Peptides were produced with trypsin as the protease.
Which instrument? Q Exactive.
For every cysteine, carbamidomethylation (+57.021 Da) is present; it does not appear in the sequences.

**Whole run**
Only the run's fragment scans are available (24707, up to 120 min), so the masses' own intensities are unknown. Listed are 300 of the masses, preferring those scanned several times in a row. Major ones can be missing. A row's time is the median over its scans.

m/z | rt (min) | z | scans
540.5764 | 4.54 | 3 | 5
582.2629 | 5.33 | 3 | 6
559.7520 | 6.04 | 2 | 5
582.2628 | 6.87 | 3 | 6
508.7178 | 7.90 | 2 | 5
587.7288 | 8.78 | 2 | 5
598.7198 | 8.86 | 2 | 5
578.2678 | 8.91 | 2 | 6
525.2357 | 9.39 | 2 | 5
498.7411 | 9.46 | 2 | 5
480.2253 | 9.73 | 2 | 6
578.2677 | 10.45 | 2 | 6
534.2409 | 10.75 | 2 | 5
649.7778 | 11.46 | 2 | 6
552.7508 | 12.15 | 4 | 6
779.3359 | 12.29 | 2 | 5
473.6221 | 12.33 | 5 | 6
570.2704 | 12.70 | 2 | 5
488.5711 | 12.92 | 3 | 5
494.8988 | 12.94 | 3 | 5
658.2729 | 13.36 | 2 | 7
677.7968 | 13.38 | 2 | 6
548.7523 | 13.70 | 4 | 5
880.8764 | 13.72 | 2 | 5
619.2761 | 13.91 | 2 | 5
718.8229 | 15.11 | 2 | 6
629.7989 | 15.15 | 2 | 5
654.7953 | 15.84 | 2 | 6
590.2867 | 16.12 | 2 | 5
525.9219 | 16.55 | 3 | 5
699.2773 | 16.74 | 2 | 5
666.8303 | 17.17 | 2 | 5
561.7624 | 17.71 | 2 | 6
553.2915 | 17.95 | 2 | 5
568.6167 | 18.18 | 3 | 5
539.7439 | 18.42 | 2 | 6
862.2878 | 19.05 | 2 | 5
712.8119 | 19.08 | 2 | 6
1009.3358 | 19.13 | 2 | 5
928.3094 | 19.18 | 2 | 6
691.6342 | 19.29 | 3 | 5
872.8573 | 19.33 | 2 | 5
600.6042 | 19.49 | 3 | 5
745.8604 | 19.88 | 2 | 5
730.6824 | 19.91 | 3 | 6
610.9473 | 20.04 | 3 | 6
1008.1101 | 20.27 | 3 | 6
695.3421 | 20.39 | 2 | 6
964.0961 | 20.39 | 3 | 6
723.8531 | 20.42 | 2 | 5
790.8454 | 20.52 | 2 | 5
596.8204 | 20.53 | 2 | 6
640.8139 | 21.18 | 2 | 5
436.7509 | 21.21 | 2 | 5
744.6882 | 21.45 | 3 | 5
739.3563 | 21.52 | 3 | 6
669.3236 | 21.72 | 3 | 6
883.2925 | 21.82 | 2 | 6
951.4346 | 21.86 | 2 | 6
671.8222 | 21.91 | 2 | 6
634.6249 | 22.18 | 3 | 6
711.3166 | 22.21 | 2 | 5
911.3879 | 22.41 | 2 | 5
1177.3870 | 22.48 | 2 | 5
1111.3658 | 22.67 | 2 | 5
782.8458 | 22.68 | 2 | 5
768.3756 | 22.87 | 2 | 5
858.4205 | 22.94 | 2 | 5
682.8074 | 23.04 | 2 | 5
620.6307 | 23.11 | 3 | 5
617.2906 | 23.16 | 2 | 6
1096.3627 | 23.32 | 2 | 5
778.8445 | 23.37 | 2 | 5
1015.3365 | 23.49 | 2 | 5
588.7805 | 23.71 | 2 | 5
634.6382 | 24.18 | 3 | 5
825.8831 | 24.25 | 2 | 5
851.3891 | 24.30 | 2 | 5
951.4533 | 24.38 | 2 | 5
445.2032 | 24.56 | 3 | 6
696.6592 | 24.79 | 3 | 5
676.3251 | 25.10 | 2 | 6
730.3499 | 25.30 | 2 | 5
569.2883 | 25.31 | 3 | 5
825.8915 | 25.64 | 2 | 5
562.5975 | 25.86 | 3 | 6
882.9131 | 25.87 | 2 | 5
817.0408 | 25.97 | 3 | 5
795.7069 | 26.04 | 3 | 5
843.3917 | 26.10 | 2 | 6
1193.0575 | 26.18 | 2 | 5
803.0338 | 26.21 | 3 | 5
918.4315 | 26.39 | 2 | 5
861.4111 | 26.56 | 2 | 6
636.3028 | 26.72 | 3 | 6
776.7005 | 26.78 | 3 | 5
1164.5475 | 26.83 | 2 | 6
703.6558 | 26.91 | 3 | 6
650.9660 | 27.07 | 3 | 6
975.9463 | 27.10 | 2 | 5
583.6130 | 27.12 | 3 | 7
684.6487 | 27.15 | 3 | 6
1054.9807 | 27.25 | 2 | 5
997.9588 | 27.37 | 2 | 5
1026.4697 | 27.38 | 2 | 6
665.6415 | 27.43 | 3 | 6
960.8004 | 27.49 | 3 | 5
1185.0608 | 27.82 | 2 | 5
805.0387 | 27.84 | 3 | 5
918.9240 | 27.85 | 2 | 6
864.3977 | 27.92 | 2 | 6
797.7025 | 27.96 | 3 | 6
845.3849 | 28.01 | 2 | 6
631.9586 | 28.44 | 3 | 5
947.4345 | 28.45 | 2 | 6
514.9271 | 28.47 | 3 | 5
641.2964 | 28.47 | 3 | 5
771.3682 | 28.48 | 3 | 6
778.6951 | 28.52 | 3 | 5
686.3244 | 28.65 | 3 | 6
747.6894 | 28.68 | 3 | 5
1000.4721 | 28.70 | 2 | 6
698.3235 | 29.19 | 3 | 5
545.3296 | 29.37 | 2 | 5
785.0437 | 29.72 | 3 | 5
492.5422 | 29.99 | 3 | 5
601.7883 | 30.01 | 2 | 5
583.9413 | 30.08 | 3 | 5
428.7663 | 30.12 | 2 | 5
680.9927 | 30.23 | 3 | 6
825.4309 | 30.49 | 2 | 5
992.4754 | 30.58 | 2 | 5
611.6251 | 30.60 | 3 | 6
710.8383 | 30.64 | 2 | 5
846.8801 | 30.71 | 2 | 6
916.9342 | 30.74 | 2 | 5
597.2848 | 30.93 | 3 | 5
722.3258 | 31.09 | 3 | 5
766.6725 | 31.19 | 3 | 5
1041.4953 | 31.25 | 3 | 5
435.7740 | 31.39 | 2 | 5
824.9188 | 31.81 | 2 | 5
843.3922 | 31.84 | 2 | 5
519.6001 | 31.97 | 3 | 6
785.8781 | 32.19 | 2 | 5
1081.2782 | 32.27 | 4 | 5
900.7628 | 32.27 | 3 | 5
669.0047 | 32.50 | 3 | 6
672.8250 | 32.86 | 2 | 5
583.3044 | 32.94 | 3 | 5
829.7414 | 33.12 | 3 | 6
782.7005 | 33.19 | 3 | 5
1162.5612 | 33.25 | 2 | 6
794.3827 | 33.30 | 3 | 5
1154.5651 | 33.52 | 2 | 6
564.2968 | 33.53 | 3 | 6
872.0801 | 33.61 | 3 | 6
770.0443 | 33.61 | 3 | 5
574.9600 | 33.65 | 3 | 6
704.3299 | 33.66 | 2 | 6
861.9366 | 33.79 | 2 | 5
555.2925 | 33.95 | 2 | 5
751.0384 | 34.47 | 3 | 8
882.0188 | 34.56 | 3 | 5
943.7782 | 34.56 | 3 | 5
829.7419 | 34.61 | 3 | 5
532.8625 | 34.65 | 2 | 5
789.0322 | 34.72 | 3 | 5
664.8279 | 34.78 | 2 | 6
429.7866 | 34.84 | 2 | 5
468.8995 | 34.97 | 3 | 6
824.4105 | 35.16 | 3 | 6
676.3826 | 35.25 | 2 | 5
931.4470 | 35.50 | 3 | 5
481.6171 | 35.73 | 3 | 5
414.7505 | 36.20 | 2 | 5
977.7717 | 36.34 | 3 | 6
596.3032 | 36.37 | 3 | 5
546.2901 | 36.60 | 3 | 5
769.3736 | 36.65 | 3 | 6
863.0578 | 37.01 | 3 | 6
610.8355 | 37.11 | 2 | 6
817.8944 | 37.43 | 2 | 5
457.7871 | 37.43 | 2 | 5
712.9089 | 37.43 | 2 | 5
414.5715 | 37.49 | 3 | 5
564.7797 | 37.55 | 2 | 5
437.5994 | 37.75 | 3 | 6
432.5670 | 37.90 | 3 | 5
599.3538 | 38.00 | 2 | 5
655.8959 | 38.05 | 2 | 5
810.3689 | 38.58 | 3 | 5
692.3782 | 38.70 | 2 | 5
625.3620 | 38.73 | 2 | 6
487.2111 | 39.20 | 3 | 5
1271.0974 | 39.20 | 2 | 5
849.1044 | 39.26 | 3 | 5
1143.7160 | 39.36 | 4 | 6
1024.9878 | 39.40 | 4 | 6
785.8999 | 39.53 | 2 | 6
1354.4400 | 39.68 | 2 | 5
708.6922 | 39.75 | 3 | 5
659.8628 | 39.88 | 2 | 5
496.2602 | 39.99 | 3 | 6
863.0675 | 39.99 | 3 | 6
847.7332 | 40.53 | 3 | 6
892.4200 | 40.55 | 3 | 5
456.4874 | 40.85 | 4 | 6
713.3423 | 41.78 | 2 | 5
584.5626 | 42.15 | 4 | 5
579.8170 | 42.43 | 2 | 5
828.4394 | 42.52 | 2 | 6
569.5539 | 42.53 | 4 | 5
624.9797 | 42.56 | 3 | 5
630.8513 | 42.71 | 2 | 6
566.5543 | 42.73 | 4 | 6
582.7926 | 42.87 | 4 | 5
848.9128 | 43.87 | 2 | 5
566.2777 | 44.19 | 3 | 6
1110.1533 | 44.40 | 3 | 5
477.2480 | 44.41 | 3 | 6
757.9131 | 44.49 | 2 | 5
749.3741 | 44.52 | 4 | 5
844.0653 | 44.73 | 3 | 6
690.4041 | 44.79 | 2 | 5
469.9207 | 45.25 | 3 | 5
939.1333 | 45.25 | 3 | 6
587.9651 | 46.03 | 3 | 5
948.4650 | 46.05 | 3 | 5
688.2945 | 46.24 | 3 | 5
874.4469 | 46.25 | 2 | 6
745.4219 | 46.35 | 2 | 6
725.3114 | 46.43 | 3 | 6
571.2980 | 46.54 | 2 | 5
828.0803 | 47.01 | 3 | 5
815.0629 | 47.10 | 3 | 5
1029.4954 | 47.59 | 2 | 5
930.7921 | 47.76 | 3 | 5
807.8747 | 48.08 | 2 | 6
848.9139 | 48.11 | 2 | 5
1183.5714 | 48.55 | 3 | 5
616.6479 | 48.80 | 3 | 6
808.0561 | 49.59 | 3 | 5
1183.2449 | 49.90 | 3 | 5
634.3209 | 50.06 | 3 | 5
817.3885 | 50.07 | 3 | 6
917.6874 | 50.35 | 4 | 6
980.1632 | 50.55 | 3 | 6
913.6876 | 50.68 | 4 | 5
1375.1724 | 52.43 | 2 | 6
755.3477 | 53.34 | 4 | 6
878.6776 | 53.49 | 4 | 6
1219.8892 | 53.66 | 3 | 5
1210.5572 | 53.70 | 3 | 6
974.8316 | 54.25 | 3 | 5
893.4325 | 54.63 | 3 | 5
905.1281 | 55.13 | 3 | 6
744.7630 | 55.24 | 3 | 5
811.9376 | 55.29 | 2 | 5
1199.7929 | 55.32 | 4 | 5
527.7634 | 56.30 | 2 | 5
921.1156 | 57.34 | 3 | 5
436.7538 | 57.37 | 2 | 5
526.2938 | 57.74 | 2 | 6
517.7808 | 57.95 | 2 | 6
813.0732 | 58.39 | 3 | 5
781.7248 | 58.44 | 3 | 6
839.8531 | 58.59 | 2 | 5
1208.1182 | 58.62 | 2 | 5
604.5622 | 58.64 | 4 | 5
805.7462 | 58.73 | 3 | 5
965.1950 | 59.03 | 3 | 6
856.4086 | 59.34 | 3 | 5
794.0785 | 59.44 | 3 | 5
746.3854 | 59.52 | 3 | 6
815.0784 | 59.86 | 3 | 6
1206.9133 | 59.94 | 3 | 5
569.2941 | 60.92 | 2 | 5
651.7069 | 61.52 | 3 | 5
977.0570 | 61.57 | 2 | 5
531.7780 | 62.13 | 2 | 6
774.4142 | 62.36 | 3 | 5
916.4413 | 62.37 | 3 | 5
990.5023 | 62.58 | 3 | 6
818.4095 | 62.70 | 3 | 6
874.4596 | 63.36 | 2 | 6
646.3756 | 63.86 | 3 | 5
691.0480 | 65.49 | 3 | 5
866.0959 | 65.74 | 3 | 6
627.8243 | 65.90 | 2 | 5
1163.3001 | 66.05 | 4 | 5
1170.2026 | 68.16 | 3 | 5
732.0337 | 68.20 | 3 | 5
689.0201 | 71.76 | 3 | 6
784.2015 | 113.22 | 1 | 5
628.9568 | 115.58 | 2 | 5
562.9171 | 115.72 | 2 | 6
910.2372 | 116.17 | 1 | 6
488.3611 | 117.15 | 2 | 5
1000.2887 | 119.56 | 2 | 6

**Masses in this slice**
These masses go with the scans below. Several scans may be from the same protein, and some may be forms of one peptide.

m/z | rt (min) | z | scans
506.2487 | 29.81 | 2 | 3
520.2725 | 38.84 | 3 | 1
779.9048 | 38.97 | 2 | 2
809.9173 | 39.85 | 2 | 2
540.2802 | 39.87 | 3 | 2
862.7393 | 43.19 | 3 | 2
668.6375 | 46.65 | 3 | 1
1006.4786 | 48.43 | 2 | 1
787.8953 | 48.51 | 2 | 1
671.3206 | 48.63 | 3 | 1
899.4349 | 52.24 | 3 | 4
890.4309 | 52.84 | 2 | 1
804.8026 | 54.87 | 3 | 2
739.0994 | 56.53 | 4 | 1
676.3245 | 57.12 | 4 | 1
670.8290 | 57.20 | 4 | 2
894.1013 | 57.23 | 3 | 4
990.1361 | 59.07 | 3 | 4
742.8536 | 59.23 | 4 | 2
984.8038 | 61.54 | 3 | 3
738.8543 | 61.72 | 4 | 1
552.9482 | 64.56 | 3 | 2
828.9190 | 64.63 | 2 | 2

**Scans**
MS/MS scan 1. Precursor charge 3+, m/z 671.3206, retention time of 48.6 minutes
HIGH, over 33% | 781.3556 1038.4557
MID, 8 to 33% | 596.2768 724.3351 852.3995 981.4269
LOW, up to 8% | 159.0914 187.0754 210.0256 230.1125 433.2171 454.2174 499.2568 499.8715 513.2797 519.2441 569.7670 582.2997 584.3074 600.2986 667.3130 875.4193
Candidate: TSGSSVVAWVGEAGGAYNSGR (confidence 0.99)
Peaks accounted for:
y4	433.22
y5	596.28
y6	667.31
y7	724.34
y8	781.36
y9	852.40
y10	981.43
y11	1038.46
b6	519.24
b9	875.42
b7-H2O	600.30
imm W	159.09

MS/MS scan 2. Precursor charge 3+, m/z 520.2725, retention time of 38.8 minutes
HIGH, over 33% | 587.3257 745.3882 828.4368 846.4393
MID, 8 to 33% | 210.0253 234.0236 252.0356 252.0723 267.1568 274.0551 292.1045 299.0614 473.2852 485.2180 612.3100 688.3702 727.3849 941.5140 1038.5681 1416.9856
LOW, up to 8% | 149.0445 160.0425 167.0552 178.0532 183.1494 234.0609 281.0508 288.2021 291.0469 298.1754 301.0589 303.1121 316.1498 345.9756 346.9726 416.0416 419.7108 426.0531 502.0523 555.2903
Candidate: MGNLSPLTGTNGQIR (confidence 0.99)
Peaks accounted for:
y2	288.20
y4	473.29
y5	587.33
y6	688.37
y7	745.39
y8	846.44
b3	303.11
y7-H2O	727.38
y8-H2O	828.44
y9-H2O	941.51
y10-H2O	1038.57
b5-H2O	485.22
internal-LSP	298.18

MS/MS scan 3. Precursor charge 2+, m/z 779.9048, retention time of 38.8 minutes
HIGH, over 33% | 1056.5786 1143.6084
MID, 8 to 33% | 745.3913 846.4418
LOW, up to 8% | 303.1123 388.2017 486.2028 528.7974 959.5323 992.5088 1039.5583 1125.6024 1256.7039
The same neutral mass as scan 2, at another charge and at about the same time. The peaks in common include that scan's b3, y7 and y8.
Candidate: MGNLSPLTGTNGQIR (confidence 0.90)
Peaks accounted for:
y7	745.39
y8	846.44
y9	959.53
y10	1056.58
y10 2+	528.80
y11	1143.61
y12	1256.70
b3	303.11
y10-NH3	1039.56
y11-H2O	1125.60
b5-NH3	486.20

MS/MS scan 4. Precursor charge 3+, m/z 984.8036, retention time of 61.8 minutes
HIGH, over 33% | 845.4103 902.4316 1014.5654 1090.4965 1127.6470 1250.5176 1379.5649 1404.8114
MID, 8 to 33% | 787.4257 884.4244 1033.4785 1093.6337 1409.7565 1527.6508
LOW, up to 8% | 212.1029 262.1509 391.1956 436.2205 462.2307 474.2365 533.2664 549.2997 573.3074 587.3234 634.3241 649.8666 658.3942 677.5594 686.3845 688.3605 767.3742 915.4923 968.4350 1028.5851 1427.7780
Candidate: VPGYGVITNIINGQFECGMGPNTAAESR (confidence 0.99)
Peaks accounted for:
y2	262.15
y3	391.20
y4	462.23
y5	533.27
y6	634.32
y8	845.41
y9	902.43
y10	1033.48
y11	1090.50
y12	1250.52
y13	1379.56
b5	474.24
b6	573.31
b7	686.38
b8	787.43
b10	1014.57
b11	1127.65
y9-H2O	884.42
b14-NH3	1409.76
a7	658.39
internal-PN	212.10

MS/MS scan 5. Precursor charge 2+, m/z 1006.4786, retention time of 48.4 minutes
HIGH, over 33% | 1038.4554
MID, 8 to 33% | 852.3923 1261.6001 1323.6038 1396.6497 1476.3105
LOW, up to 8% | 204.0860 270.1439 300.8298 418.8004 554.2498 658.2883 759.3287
Candidate: TSGSSVVAWVGEAGGAYNSGR (confidence 0.60)
Peaks accounted for:
y9	852.39
y11	1038.46
y13	1323.60

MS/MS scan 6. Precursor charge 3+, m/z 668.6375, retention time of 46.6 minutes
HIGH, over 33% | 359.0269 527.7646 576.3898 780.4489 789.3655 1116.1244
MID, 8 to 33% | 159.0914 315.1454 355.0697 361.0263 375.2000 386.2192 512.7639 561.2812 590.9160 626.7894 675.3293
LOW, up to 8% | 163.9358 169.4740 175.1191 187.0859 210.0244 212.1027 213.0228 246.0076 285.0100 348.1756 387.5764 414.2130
Candidate: AGWVPNPSENYNNWAER (confidence 0.90)
Peaks accounted for:
y1	175.12
y3	375.20
y4	561.28
y5	675.33
y6	789.37
b3	315.15
b4	414.21
a4	386.22
imm W	159.09

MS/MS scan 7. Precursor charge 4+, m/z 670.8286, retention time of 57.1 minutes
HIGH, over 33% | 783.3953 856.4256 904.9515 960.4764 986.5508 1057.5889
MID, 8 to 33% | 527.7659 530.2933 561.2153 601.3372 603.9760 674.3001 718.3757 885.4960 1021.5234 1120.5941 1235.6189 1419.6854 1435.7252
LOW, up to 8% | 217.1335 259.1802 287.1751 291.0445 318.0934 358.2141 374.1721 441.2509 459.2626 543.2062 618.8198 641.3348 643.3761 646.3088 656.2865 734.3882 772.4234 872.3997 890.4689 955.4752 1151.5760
Candidate: SGVDSDIPTPFESLDVMRPQFTNK (confidence 0.90)
Peaks accounted for:
y6	734.39
y8	1021.52
y9	1120.59
y10	1235.62
y12	1435.73
y12 2+	718.38
y14 2+	856.43
y15 2+	904.95
y16 2+	955.48
b6	561.22
b7	674.30
b9	872.40
b6-H2O	543.21
b7-H2O	656.29
internal-DSD	318.09
internal-PFE	374.17

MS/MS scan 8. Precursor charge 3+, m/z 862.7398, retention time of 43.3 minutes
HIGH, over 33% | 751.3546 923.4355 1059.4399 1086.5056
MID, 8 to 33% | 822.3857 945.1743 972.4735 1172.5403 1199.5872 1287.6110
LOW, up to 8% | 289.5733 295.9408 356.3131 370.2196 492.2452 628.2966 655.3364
Candidate: RAAAPAGCCSGIQSLYTAASTTTDR (confidence 0.90)
Peaks accounted for:
y4	492.25
y7	751.35
y8	822.39
y9	923.44
y10	1086.51
y11	1199.59
b4	370.22
b11	1059.44
b12	1172.54

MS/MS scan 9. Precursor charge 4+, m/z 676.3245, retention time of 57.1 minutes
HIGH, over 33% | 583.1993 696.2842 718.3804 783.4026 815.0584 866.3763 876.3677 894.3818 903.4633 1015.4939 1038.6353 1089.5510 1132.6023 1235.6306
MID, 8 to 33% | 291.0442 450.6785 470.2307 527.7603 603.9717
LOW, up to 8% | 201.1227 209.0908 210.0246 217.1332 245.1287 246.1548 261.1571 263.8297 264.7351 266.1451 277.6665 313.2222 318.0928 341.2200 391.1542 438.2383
Candidate: SGVDSDIPTPFESLDVMRPQFTNK with a sodium ion in place of a proton (+21.982 Da); the site is not settled (confidence 0.40)
Peaks accounted for:
y2	261.16
y10	1235.63
y12 2+	718.38
b6	583.20
b7	696.28
b9	894.38
b9-H2O	876.37
internal-SL	201.12
internal-PF-CO	217.13
internal-PF	245.13

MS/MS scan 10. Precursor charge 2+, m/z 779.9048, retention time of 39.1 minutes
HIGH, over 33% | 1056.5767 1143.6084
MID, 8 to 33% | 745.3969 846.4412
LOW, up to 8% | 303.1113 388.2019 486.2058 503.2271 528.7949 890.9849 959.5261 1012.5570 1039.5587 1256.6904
Same precursor as scan 3 and at about the same time. Shared peaks include scan 3's b3, y7, y8, y9, y10, y10 2+, y11 and y12.
Candidate: MGNLSPLTGTNGQIR (confidence 0.90)
Peaks accounted for:
y7	745.40
y8	846.44
y9	959.53
y10	1056.58
y10 2+	528.79
y11	1143.61
y12	1256.69
b3	303.11
b5	503.23
y10-NH3	1039.56
b5-NH3	486.21

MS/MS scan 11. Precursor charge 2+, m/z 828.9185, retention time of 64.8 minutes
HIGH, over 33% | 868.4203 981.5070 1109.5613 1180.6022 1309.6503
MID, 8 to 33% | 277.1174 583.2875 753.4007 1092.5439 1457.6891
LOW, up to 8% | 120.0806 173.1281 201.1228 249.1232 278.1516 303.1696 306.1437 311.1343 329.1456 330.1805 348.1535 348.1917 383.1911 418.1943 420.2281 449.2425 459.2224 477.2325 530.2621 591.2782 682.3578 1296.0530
Candidate: SLFEAQIDAVYAAMK (confidence 0.99)
Peaks accounted for:
y2	278.15
y4	420.23
y5	583.29
y6	682.36
y7	753.40
y8	868.42
y9	981.51
y10	1109.56
y11	1180.60
y12	1309.65
b2	201.12
b3	348.19
b4	477.23
y10-NH3	1092.54
b3-H2O	330.18
b4-H2O	459.22
b5-H2O	530.26
a2	173.13
internal-FE-CO	249.12
internal-FE	277.12
internal-YAA	306.14
internal-EAQ-H2O	311.13
internal-EAQ	329.15
internal-FEA	348.15
imm F	120.08

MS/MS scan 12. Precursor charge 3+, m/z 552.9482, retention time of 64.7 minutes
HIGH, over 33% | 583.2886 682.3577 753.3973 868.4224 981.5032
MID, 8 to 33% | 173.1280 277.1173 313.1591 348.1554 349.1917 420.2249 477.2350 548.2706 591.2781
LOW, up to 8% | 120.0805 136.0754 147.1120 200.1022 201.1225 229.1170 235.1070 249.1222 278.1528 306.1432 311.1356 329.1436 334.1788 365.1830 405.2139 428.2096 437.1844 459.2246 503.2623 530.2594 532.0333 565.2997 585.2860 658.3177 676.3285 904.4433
Same neutral mass as scan 11, at another charge and at about the same time. Recurring here: that scan's b4, y2, y4, y5, y6, y7, y8 and y9.
Candidate: SLFEAQIDAVYAAMK (confidence 0.99)
Peaks accounted for:
y1	147.11
y2	278.15
y3	349.19
y4	420.22
y5	583.29
y6	682.36
y7	753.40
y8	868.42
y9	981.50
b2	201.12
b4	477.24
b5	548.27
b6	676.33
b8	904.44
b4-H2O	459.22
b5-H2O	530.26
b6-H2O	658.32
a2	173.13
internal-AQ	200.10
internal-ID	229.12
internal-YA	235.11
internal-FE-CO	249.12
internal-FE	277.12
internal-YAA	306.14
internal-EAQ-H2O	311.14
internal-EAQ	329.14
internal-FEA	348.16
internal-AVYA	405.21
internal-AQID	428.21
internal-YAAM	437.18
imm F	120.08
imm Y	136.08

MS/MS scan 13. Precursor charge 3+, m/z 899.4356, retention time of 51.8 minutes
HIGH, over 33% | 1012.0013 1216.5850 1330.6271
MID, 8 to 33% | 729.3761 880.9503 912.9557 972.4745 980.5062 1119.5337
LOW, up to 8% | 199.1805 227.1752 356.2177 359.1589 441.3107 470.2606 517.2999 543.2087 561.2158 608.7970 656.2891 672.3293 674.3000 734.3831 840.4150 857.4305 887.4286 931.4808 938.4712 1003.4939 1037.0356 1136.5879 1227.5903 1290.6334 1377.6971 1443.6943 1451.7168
Relative to scan 7, this peptide measures about 16.00 Da heavier. The peaks in common include scan 7's b6, b7 and y6. Shifted by that mass, divided by the ion's charge: scan 7's y9 to 1136.59, y15 2+ to 912.96.
Candidate: SGVDSDIPTPFESLDVM[Oxidation]RPQFTNK (confidence 0.90)
Peaks accounted for:
y6	734.38
y9	1136.59
y15 2+	912.96
y17 2+	1012.00
b4	359.16
b6	561.22
b7	674.30
y15-CH4SO 2+	880.95
y17-NH3 2+	1003.49
b6-H2O	543.21
b7-H2O	656.29

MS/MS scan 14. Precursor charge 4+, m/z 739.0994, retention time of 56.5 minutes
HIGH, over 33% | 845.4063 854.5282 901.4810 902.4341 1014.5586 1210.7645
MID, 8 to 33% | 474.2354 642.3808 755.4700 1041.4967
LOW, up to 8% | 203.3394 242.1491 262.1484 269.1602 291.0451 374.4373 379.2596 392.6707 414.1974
Relative to scan 4, this peptide measures about 0.98 Da heavier. Shared peaks include that scan's b5, b10, y2, y8 and y9.
Candidate: VPGYGVITNIIN[Deamidated]GQFECGMGPNTAAESR (confidence 0.55)
Peaks accounted for:
y2	262.15
y8	845.41
y9	902.43
b5	474.24
b9	901.48
b10	1014.56
y8-H2O 2+	414.20

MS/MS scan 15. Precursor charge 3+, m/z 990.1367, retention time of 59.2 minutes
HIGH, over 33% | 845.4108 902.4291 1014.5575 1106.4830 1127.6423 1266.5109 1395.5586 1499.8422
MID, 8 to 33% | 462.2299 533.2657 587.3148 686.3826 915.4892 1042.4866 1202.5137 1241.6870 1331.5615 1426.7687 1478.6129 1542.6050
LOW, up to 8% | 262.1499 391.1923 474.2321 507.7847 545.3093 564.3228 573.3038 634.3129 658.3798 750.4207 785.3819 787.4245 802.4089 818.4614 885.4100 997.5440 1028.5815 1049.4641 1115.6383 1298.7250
Against scan 4, this peptide measures about 16.00 Da heavier. Recurring here: that scan's b11, y2, y3, y4, y5, y6, y8 and y9. Moved by the same mass: scan 4's y10 to 1049.46, y11 to 1106.48, y12 to 1266.51, y13 to 1395.56.
Candidate: VPGYGVITNIINGQFECGM[Oxidation]GPNTAAESR (confidence 0.98)
Peaks accounted for:
y2	262.15
y3	391.19
y4	462.23
y5	533.27
y6	634.31
y8	845.41
y9	902.43
y10	1049.46
y11	1106.48
y12	1266.51
y13	1395.56
b5	474.23
b6	573.30
b7	686.38
b8	787.42
b10	1014.56
b11	1127.64
b12	1241.69
b14	1426.77
y9-NH3	885.41
y11-CH4SO	1042.49
y12-CH4SO	1202.51
y13-CH4SO	1331.56
b10-NH3	997.54
a6	545.31
internal-PGYGVI	587.31

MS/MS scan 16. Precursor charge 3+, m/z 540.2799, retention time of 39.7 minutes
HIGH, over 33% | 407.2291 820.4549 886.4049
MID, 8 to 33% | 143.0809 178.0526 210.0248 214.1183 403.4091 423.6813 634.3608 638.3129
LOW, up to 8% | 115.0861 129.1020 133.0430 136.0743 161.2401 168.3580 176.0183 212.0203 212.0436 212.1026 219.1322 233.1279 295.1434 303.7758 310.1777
Candidate: AAALPNTCSVNIPYK (confidence 0.99)
Peaks accounted for:
y2	310.18
y3	407.23
y5	634.36
y7	820.45
b2	143.08
b3	214.12
b9	886.40
y1-H2O	129.10
y11-NH3 2+	638.31
a2	115.09
internal-PN	212.10
imm C(cam)	133.04
imm Y	136.07

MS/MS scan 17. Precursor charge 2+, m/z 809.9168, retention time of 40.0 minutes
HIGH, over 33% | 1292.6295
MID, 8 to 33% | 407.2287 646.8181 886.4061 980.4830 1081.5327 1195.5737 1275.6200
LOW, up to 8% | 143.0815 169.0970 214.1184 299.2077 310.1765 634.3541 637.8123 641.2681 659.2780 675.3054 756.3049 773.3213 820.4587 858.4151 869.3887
The same neutral mass as scan 16, at another charge and at about the same time. Shared peaks include that scan's b2, b3, b9, y2, y3, y5 and y7.
Candidate: AAALPNTCSVNIPYK (confidence 0.99)
Peaks accounted for:
y2	310.18
y3	407.23
y5	634.35
y7	820.46
y8	980.48
y9	1081.53
y10	1195.57
y11	1292.63
y11 2+	646.82
b2	143.08
b3	214.12
b9	886.41
y11-H2O 2+	637.81
b9-NH3	869.39
a9	858.42
internal-PNTCSV	659.28

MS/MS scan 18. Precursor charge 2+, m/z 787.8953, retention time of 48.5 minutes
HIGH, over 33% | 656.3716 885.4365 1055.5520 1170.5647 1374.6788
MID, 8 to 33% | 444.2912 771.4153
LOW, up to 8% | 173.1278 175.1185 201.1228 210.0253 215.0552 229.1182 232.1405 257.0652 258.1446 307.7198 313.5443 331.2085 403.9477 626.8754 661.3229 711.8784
Candidate: SIGFDGLNDPDIVGR (confidence 0.99)
Peaks accounted for:
y1	175.12
y2	232.14
y3	331.21
y4	444.29
y6	656.37
y8	885.44
y10	1055.55
y11	1170.56
y13	1374.68
b2	201.12
b3	258.14
a2	173.13
internal-DI	229.12

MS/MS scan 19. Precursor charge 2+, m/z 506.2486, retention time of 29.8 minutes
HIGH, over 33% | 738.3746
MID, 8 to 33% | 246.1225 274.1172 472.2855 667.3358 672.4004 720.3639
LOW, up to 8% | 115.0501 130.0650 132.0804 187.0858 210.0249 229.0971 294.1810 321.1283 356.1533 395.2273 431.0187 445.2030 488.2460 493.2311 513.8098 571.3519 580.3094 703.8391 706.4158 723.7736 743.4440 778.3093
Candidate: SWASGQTFK (confidence 0.99)
Peaks accounted for:
y2	294.18
y3	395.23
y5	580.31
y6	667.34
y7	738.37
b2	274.12
y7-H2O	720.36
a2	246.12

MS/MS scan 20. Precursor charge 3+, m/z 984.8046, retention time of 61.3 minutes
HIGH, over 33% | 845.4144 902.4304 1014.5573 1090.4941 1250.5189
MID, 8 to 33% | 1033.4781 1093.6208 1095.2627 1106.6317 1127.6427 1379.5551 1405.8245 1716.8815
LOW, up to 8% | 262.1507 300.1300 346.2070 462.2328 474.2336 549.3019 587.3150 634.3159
The same precursor as scan 4. Recurring here: that scan's y4, y6, y8, y9, y10, y11, y12 and y13.
Candidate: VPGYGVITNIINGQFECGMGPNTAAESR (confidence 0.90)
Peaks accounted for:
y2	262.15
y4	462.23
y6	634.32
y8	845.41
y9	902.43
y10	1033.48
y11	1090.49
y12	1250.52
y13	1379.56
b5	474.23
b10	1014.56
b11	1127.64
internal-NGQ	300.13
internal-PGYGVI	587.32

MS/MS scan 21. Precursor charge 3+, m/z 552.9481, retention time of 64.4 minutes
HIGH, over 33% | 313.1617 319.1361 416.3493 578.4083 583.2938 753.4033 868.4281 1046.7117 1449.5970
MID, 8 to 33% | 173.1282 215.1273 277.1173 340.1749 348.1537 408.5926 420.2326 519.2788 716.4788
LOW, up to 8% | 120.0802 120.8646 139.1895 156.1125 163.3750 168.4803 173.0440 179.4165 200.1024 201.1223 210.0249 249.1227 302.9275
Same neutral mass as scan 11, at another charge and at about the same time. Recurring here: scan 11's b2, y4, y5, y7 and y8.
Candidate: SLFEAQIDAVYAAMK (confidence 0.90)
Peaks accounted for:
y4	420.23
y5	583.29
y7	753.40
y8	868.43
b2	201.12
a2	173.13
imm F	120.08

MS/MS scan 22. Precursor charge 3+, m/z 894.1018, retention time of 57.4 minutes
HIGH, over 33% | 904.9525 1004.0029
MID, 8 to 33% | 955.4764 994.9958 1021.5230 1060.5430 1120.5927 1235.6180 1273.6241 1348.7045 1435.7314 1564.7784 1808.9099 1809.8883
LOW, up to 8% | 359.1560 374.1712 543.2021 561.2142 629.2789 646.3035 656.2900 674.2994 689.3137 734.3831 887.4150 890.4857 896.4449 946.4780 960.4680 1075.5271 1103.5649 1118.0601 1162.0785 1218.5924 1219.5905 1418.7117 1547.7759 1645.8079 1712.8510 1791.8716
Same neutral mass as scan 7, at another charge and at about the same time. Recurring here: that scan's b7, y6, y8, y9, y10, y12, y15 2+ and y16 2+.
Candidate: SGVDSDIPTPFESLDVMRPQFTNK (confidence 0.99)
Peaks accounted for:
y6	734.38
y7	890.49
y8	1021.52
y9	1120.59
y10	1235.62
y11	1348.70
y12	1435.73
y13	1564.78
y15	1808.91
y15 2+	904.95
y16 2+	955.48
y17 2+	1004.00
y18 2+	1060.54
y19 2+	1118.06
b4	359.16
b6	561.21
b7	674.30
y9-NH3	1103.56
y10-NH3	1218.59
y12-NH3	1418.71
y15-NH3	1791.87
y15-NH3 2+	896.44
y16-H2O 2+	946.48
y17-H2O 2+	995.00
b6-H2O	543.20
b7-H2O	656.29
a7	646.30
internal-PFE	374.17
internal-PFESLD	689.31

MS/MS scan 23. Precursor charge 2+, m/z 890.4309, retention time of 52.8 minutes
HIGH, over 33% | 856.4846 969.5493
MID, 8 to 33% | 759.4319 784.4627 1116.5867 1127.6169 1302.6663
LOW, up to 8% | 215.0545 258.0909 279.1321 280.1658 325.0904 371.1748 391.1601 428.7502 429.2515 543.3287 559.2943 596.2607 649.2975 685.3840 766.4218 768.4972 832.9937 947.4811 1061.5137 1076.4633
Candidate: NEFSGEFPESIPGLTR (confidence 0.90)
Peaks accounted for:
y5	543.33
y9	969.55
y10	1116.59
y12	1302.67
b3	391.16
y4-NH3	429.25

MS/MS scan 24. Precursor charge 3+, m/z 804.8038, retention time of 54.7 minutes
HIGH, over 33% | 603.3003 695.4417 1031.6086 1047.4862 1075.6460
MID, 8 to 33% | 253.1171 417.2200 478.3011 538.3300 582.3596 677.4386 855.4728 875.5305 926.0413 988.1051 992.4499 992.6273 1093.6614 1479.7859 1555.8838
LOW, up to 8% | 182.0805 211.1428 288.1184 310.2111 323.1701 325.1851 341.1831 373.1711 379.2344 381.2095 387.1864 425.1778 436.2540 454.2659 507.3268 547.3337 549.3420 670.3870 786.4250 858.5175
Candidate: KPVASVLPTVTIANYKPAPLVAY (confidence 0.90)
Peaks accounted for:
y1	182.08
y2	253.12
y8	858.52
b6	582.36
b7	695.44
b11	1093.66
b11 2+	547.33
b18 2+	926.04
b4-NH3	379.23
b7-H2O	677.44
b9-H2O	875.53
b11-H2O	1075.65
b11-H2O 2+	538.33
internal-LP	211.14
internal-VLP	310.21
internal-PVASV	454.27
internal-PAPLV	478.30
internal-PAPLVA	549.34

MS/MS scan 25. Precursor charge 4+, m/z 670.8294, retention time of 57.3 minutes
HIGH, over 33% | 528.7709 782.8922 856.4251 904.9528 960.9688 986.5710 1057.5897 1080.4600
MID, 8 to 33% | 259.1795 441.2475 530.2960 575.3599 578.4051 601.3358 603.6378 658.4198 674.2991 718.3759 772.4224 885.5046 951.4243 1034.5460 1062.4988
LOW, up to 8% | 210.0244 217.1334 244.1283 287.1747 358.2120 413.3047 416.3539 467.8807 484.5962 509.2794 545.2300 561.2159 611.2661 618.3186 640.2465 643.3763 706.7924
The same precursor as scan 7 and at about the same time. Recurring here: scan 7's b6, b7, y12 2+, y14 2+ and y15 2+.
Candidate: SGVDSDIPTPFESLDVMRPQFTNK (confidence 0.90)
Peaks accounted for:
y10 2+	618.32
y12 2+	718.38
y13 2+	782.89
y14 2+	856.43
y15 2+	904.95
y15 3+	603.64
b3	244.13
b6	561.22
b7	674.30

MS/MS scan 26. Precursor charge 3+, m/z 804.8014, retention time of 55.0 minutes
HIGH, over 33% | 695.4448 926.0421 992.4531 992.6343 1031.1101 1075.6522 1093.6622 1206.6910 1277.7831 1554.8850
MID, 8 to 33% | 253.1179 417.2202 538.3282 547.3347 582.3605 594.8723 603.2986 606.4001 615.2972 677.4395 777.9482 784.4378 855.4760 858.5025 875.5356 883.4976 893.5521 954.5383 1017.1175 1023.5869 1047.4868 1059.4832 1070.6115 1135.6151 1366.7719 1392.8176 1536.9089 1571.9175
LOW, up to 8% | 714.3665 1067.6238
The same precursor as scan 24 and at about the same time. The peaks in common include that scan's b6, b7, b11, b11 2+, b18 2+, y2 and y8.
Candidate: KPVASVLPTVTIANYKPAPLVAY (confidence 0.90)
Peaks accounted for:
y2	253.12
y8	858.50
y10	1135.62
b6	582.36
b7	695.44
b9	893.55
b11	1093.66
b11 2+	547.33
b13	1277.78
b15	1554.89
b15 2+	777.95
b18 2+	926.04
b20 2+	1031.11
b7-H2O	677.44
b9-H2O	875.54
b11-H2O	1075.65
b11-H2O 2+	538.33
b12-H2O 2+	594.87
prec 2+	1206.69

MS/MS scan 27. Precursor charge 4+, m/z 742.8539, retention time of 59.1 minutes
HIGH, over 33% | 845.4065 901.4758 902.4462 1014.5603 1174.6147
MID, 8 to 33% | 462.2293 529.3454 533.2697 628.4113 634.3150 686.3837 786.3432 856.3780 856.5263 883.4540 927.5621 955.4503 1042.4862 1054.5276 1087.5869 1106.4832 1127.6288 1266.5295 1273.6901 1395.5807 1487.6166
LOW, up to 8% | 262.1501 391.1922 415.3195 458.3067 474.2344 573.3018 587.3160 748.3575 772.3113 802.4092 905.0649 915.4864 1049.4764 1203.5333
Same neutral mass as scan 15, at another charge and at about the same time. The peaks in common include scan 15's y4, y5, y6, y8, y10, y11, y12 and y13.
Candidate: VPGYGVITNIINGQFECGM[Oxidation]GPNTAAESR (confidence 0.99)
Peaks accounted for:
y2	262.15
y3	391.19
y4	462.23
y5	533.27
y6	634.32
y7	748.36
y8	845.41
y10	1049.48
y11	1106.48
y12	1266.53
y13	1395.58
b5	474.23
b6	573.30
b7	686.38
b9	901.48
b10	1014.56
b11	1127.63
y11-CH4SO	1042.49
b9-H2O	883.45
internal-PGYGVI	587.32
Another precursor seems to contribute: LVEAECPGVVSCADIVALVAR, 3+, precursor 743.38. Ions: y4 458.31, y5 529.35, y6 628.41, y8 856.53, y9 927.56, b9 955.45, b10 1054.53, y10 1087.59, y11 1174.61, y12 1273.69

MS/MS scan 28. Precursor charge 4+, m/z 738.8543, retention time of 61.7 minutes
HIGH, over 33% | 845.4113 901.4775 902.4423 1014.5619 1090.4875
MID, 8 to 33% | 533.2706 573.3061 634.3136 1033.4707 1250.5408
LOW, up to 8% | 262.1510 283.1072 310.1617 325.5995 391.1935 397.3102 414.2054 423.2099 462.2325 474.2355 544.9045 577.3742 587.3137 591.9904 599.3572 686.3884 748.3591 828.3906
Same neutral mass as scan 4, in a different charge state and at about the same time. Shared peaks include that scan's y2, y3, y4, y5, y6, y8, y10 and y11.
Candidate: VPGYGVITNIINGQFECGMGPNTAAESR (confidence 0.99)
Peaks accounted for:
y2	262.15
y3	391.19
y4	462.23
y5	533.27
y6	634.31
y7	748.36
y8	845.41
y8 2+	423.21
y10	1033.47
y11	1090.49
b5	474.24
b6	573.31
b7	686.39
b9	901.48
b10	1014.56
y8-NH3	828.39
y8-H2O 2+	414.21

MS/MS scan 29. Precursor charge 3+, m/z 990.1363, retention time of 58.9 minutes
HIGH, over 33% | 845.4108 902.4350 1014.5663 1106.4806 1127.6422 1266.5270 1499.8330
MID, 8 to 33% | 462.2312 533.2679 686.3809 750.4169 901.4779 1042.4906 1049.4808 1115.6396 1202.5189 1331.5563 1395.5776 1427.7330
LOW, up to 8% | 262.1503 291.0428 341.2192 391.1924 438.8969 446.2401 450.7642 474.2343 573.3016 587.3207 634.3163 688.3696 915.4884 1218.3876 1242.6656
The same neutral mass as scan 27, in a different charge state and at about the same time. The peaks in common include scan 27's y4, y5, y6, y8, y10, y11, y12 and y13.
Candidate: VPGYGVITNIINGQFECGM[Oxidation]GPNTAAESR (confidence 0.99)
Peaks accounted for:
y2	262.15
y3	391.19
y4	462.23
y5	533.27
y6	634.32
y8	845.41
y9	902.44
y10	1049.48
y11	1106.48
y12	1266.53
y13	1395.58
b5	474.23
b6	573.30
b7	686.38
b9	901.48
b10	1014.57
b11	1127.64
y11-CH4SO	1042.49
y12-CH4SO	1202.52
y13-CH4SO	1331.56
a5	446.24
internal-NII	341.22
internal-PGYGVI	587.32

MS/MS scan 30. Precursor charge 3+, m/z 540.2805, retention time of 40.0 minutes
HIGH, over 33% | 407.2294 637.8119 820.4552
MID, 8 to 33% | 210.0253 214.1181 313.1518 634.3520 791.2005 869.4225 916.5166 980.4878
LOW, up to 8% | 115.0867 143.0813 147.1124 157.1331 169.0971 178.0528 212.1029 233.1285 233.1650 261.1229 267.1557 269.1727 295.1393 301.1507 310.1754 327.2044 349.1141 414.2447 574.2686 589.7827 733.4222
The same neutral mass as scan 17, in a different charge state and at about the same time. Shared peaks include scan 17's b2, b3, y2, y3, y5, y7 and y8.
Candidate: AAALPNTCSVNIPYK (confidence 0.99)
Peaks accounted for:
y1	147.11
y2	310.18
y3	407.23
y5	634.35
y6	733.42
y7	820.46
y8	980.49
b2	143.08
b3	214.12
b4	327.20
y10-NH3 2+	589.78
y11-H2O 2+	637.81
a2	115.09
internal-PN	212.10
internal-PY-CO	233.13
internal-PY	261.12
internal-PNT-H2O	295.14
internal-SVN	301.15
internal-PNT	313.15
internal-TCS	349.11

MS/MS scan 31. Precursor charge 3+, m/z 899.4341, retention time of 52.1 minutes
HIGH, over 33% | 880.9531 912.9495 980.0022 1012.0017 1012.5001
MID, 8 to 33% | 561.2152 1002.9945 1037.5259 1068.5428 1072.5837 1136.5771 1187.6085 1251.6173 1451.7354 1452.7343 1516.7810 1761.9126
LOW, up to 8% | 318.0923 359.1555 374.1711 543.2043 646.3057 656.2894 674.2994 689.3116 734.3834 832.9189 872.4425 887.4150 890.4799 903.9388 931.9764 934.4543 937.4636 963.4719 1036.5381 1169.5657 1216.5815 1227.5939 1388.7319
The same precursor as scan 13 and at about the same time. The peaks in common include scan 13's b4, b6, b7, y6, y9, y15 2+ and y17 2+.
Candidate: SGVDSDIPTPFESLDVM[Oxidation]RPQFTNK (confidence 0.90)
Peaks accounted for:
y6	734.38
y7	890.48
y8	1037.53
y9	1136.58
y10	1251.62
y12	1451.74
y15 2+	912.95
y16 2+	963.47
y17 2+	1012.00
y18 2+	1068.54
y20 2+	1169.57
b4	359.16
b6	561.22
b7	674.30
y9-CH4SO	1072.58
y10-CH4SO	1187.61
y13-CH4SO	1516.78
y15-CH4SO 2+	880.95
y15-H2O 2+	903.94
y17-CH4SO 2+	980.00
y17-H2O 2+	1002.99
y18-CH4SO 2+	1036.54
b6-H2O	543.20
b7-H2O	656.29
a7	646.31
internal-DSD	318.09
internal-PFE	374.17
internal-PFESLD	689.31
y17 2+ isotope	1012.50
y12 isotope	1452.73

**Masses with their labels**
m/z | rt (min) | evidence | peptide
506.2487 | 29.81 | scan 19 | SWASGQTFK
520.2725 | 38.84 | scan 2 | MGNLSPLTGTNGQIR
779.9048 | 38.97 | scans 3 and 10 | MGNLSPLTGTNGQIR
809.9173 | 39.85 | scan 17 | AAALPNTCSVNIPYK
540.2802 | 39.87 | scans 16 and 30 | AAALPNTCSVNIPYK
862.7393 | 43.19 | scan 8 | RAAAPAGCCSGIQSLYTAASTTTDR
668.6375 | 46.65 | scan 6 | AGWVPNPSENYNNWAER
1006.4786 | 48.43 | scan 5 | TSGSSVVAWVGEAGGAYNSGR (uncertain)
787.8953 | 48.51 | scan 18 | SIGFDGLNDPDIVGR
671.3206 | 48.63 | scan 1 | TSGSSVVAWVGEAGGAYNSGR
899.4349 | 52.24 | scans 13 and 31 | SGVDSDIPTPFESLDVM[Oxidation]RPQFTNK
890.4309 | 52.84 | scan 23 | NEFSGEFPESIPGLTR
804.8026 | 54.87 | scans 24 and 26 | KPVASVLPTVTIANYKPAPLVAY
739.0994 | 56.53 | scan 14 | VPGYGVITNIIN[Deamidated]GQFECGMGPNTAAESR (uncertain)
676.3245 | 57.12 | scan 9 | SGVDSDIPTPFESLDVMRPQFTNK plus a sodium ion in place of a proton (+21.982 Da), site not determined (only a guess)
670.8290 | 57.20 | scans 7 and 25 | SGVDSDIPTPFESLDVMRPQFTNK
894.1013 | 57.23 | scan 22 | SGVDSDIPTPFESLDVMRPQFTNK
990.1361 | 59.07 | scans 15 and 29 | VPGYGVITNIINGQFECGM[Oxidation]GPNTAAESR
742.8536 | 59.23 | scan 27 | VPGYGVITNIINGQFECGM[Oxidation]GPNTAAESR
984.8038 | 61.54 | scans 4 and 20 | VPGYGVITNIINGQFECGMGPNTAAESR
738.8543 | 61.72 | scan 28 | VPGYGVITNIINGQFECGMGPNTAAESR
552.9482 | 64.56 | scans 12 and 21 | SLFEAQIDAVYAAMK
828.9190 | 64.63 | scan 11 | SLFEAQIDAVYAAMK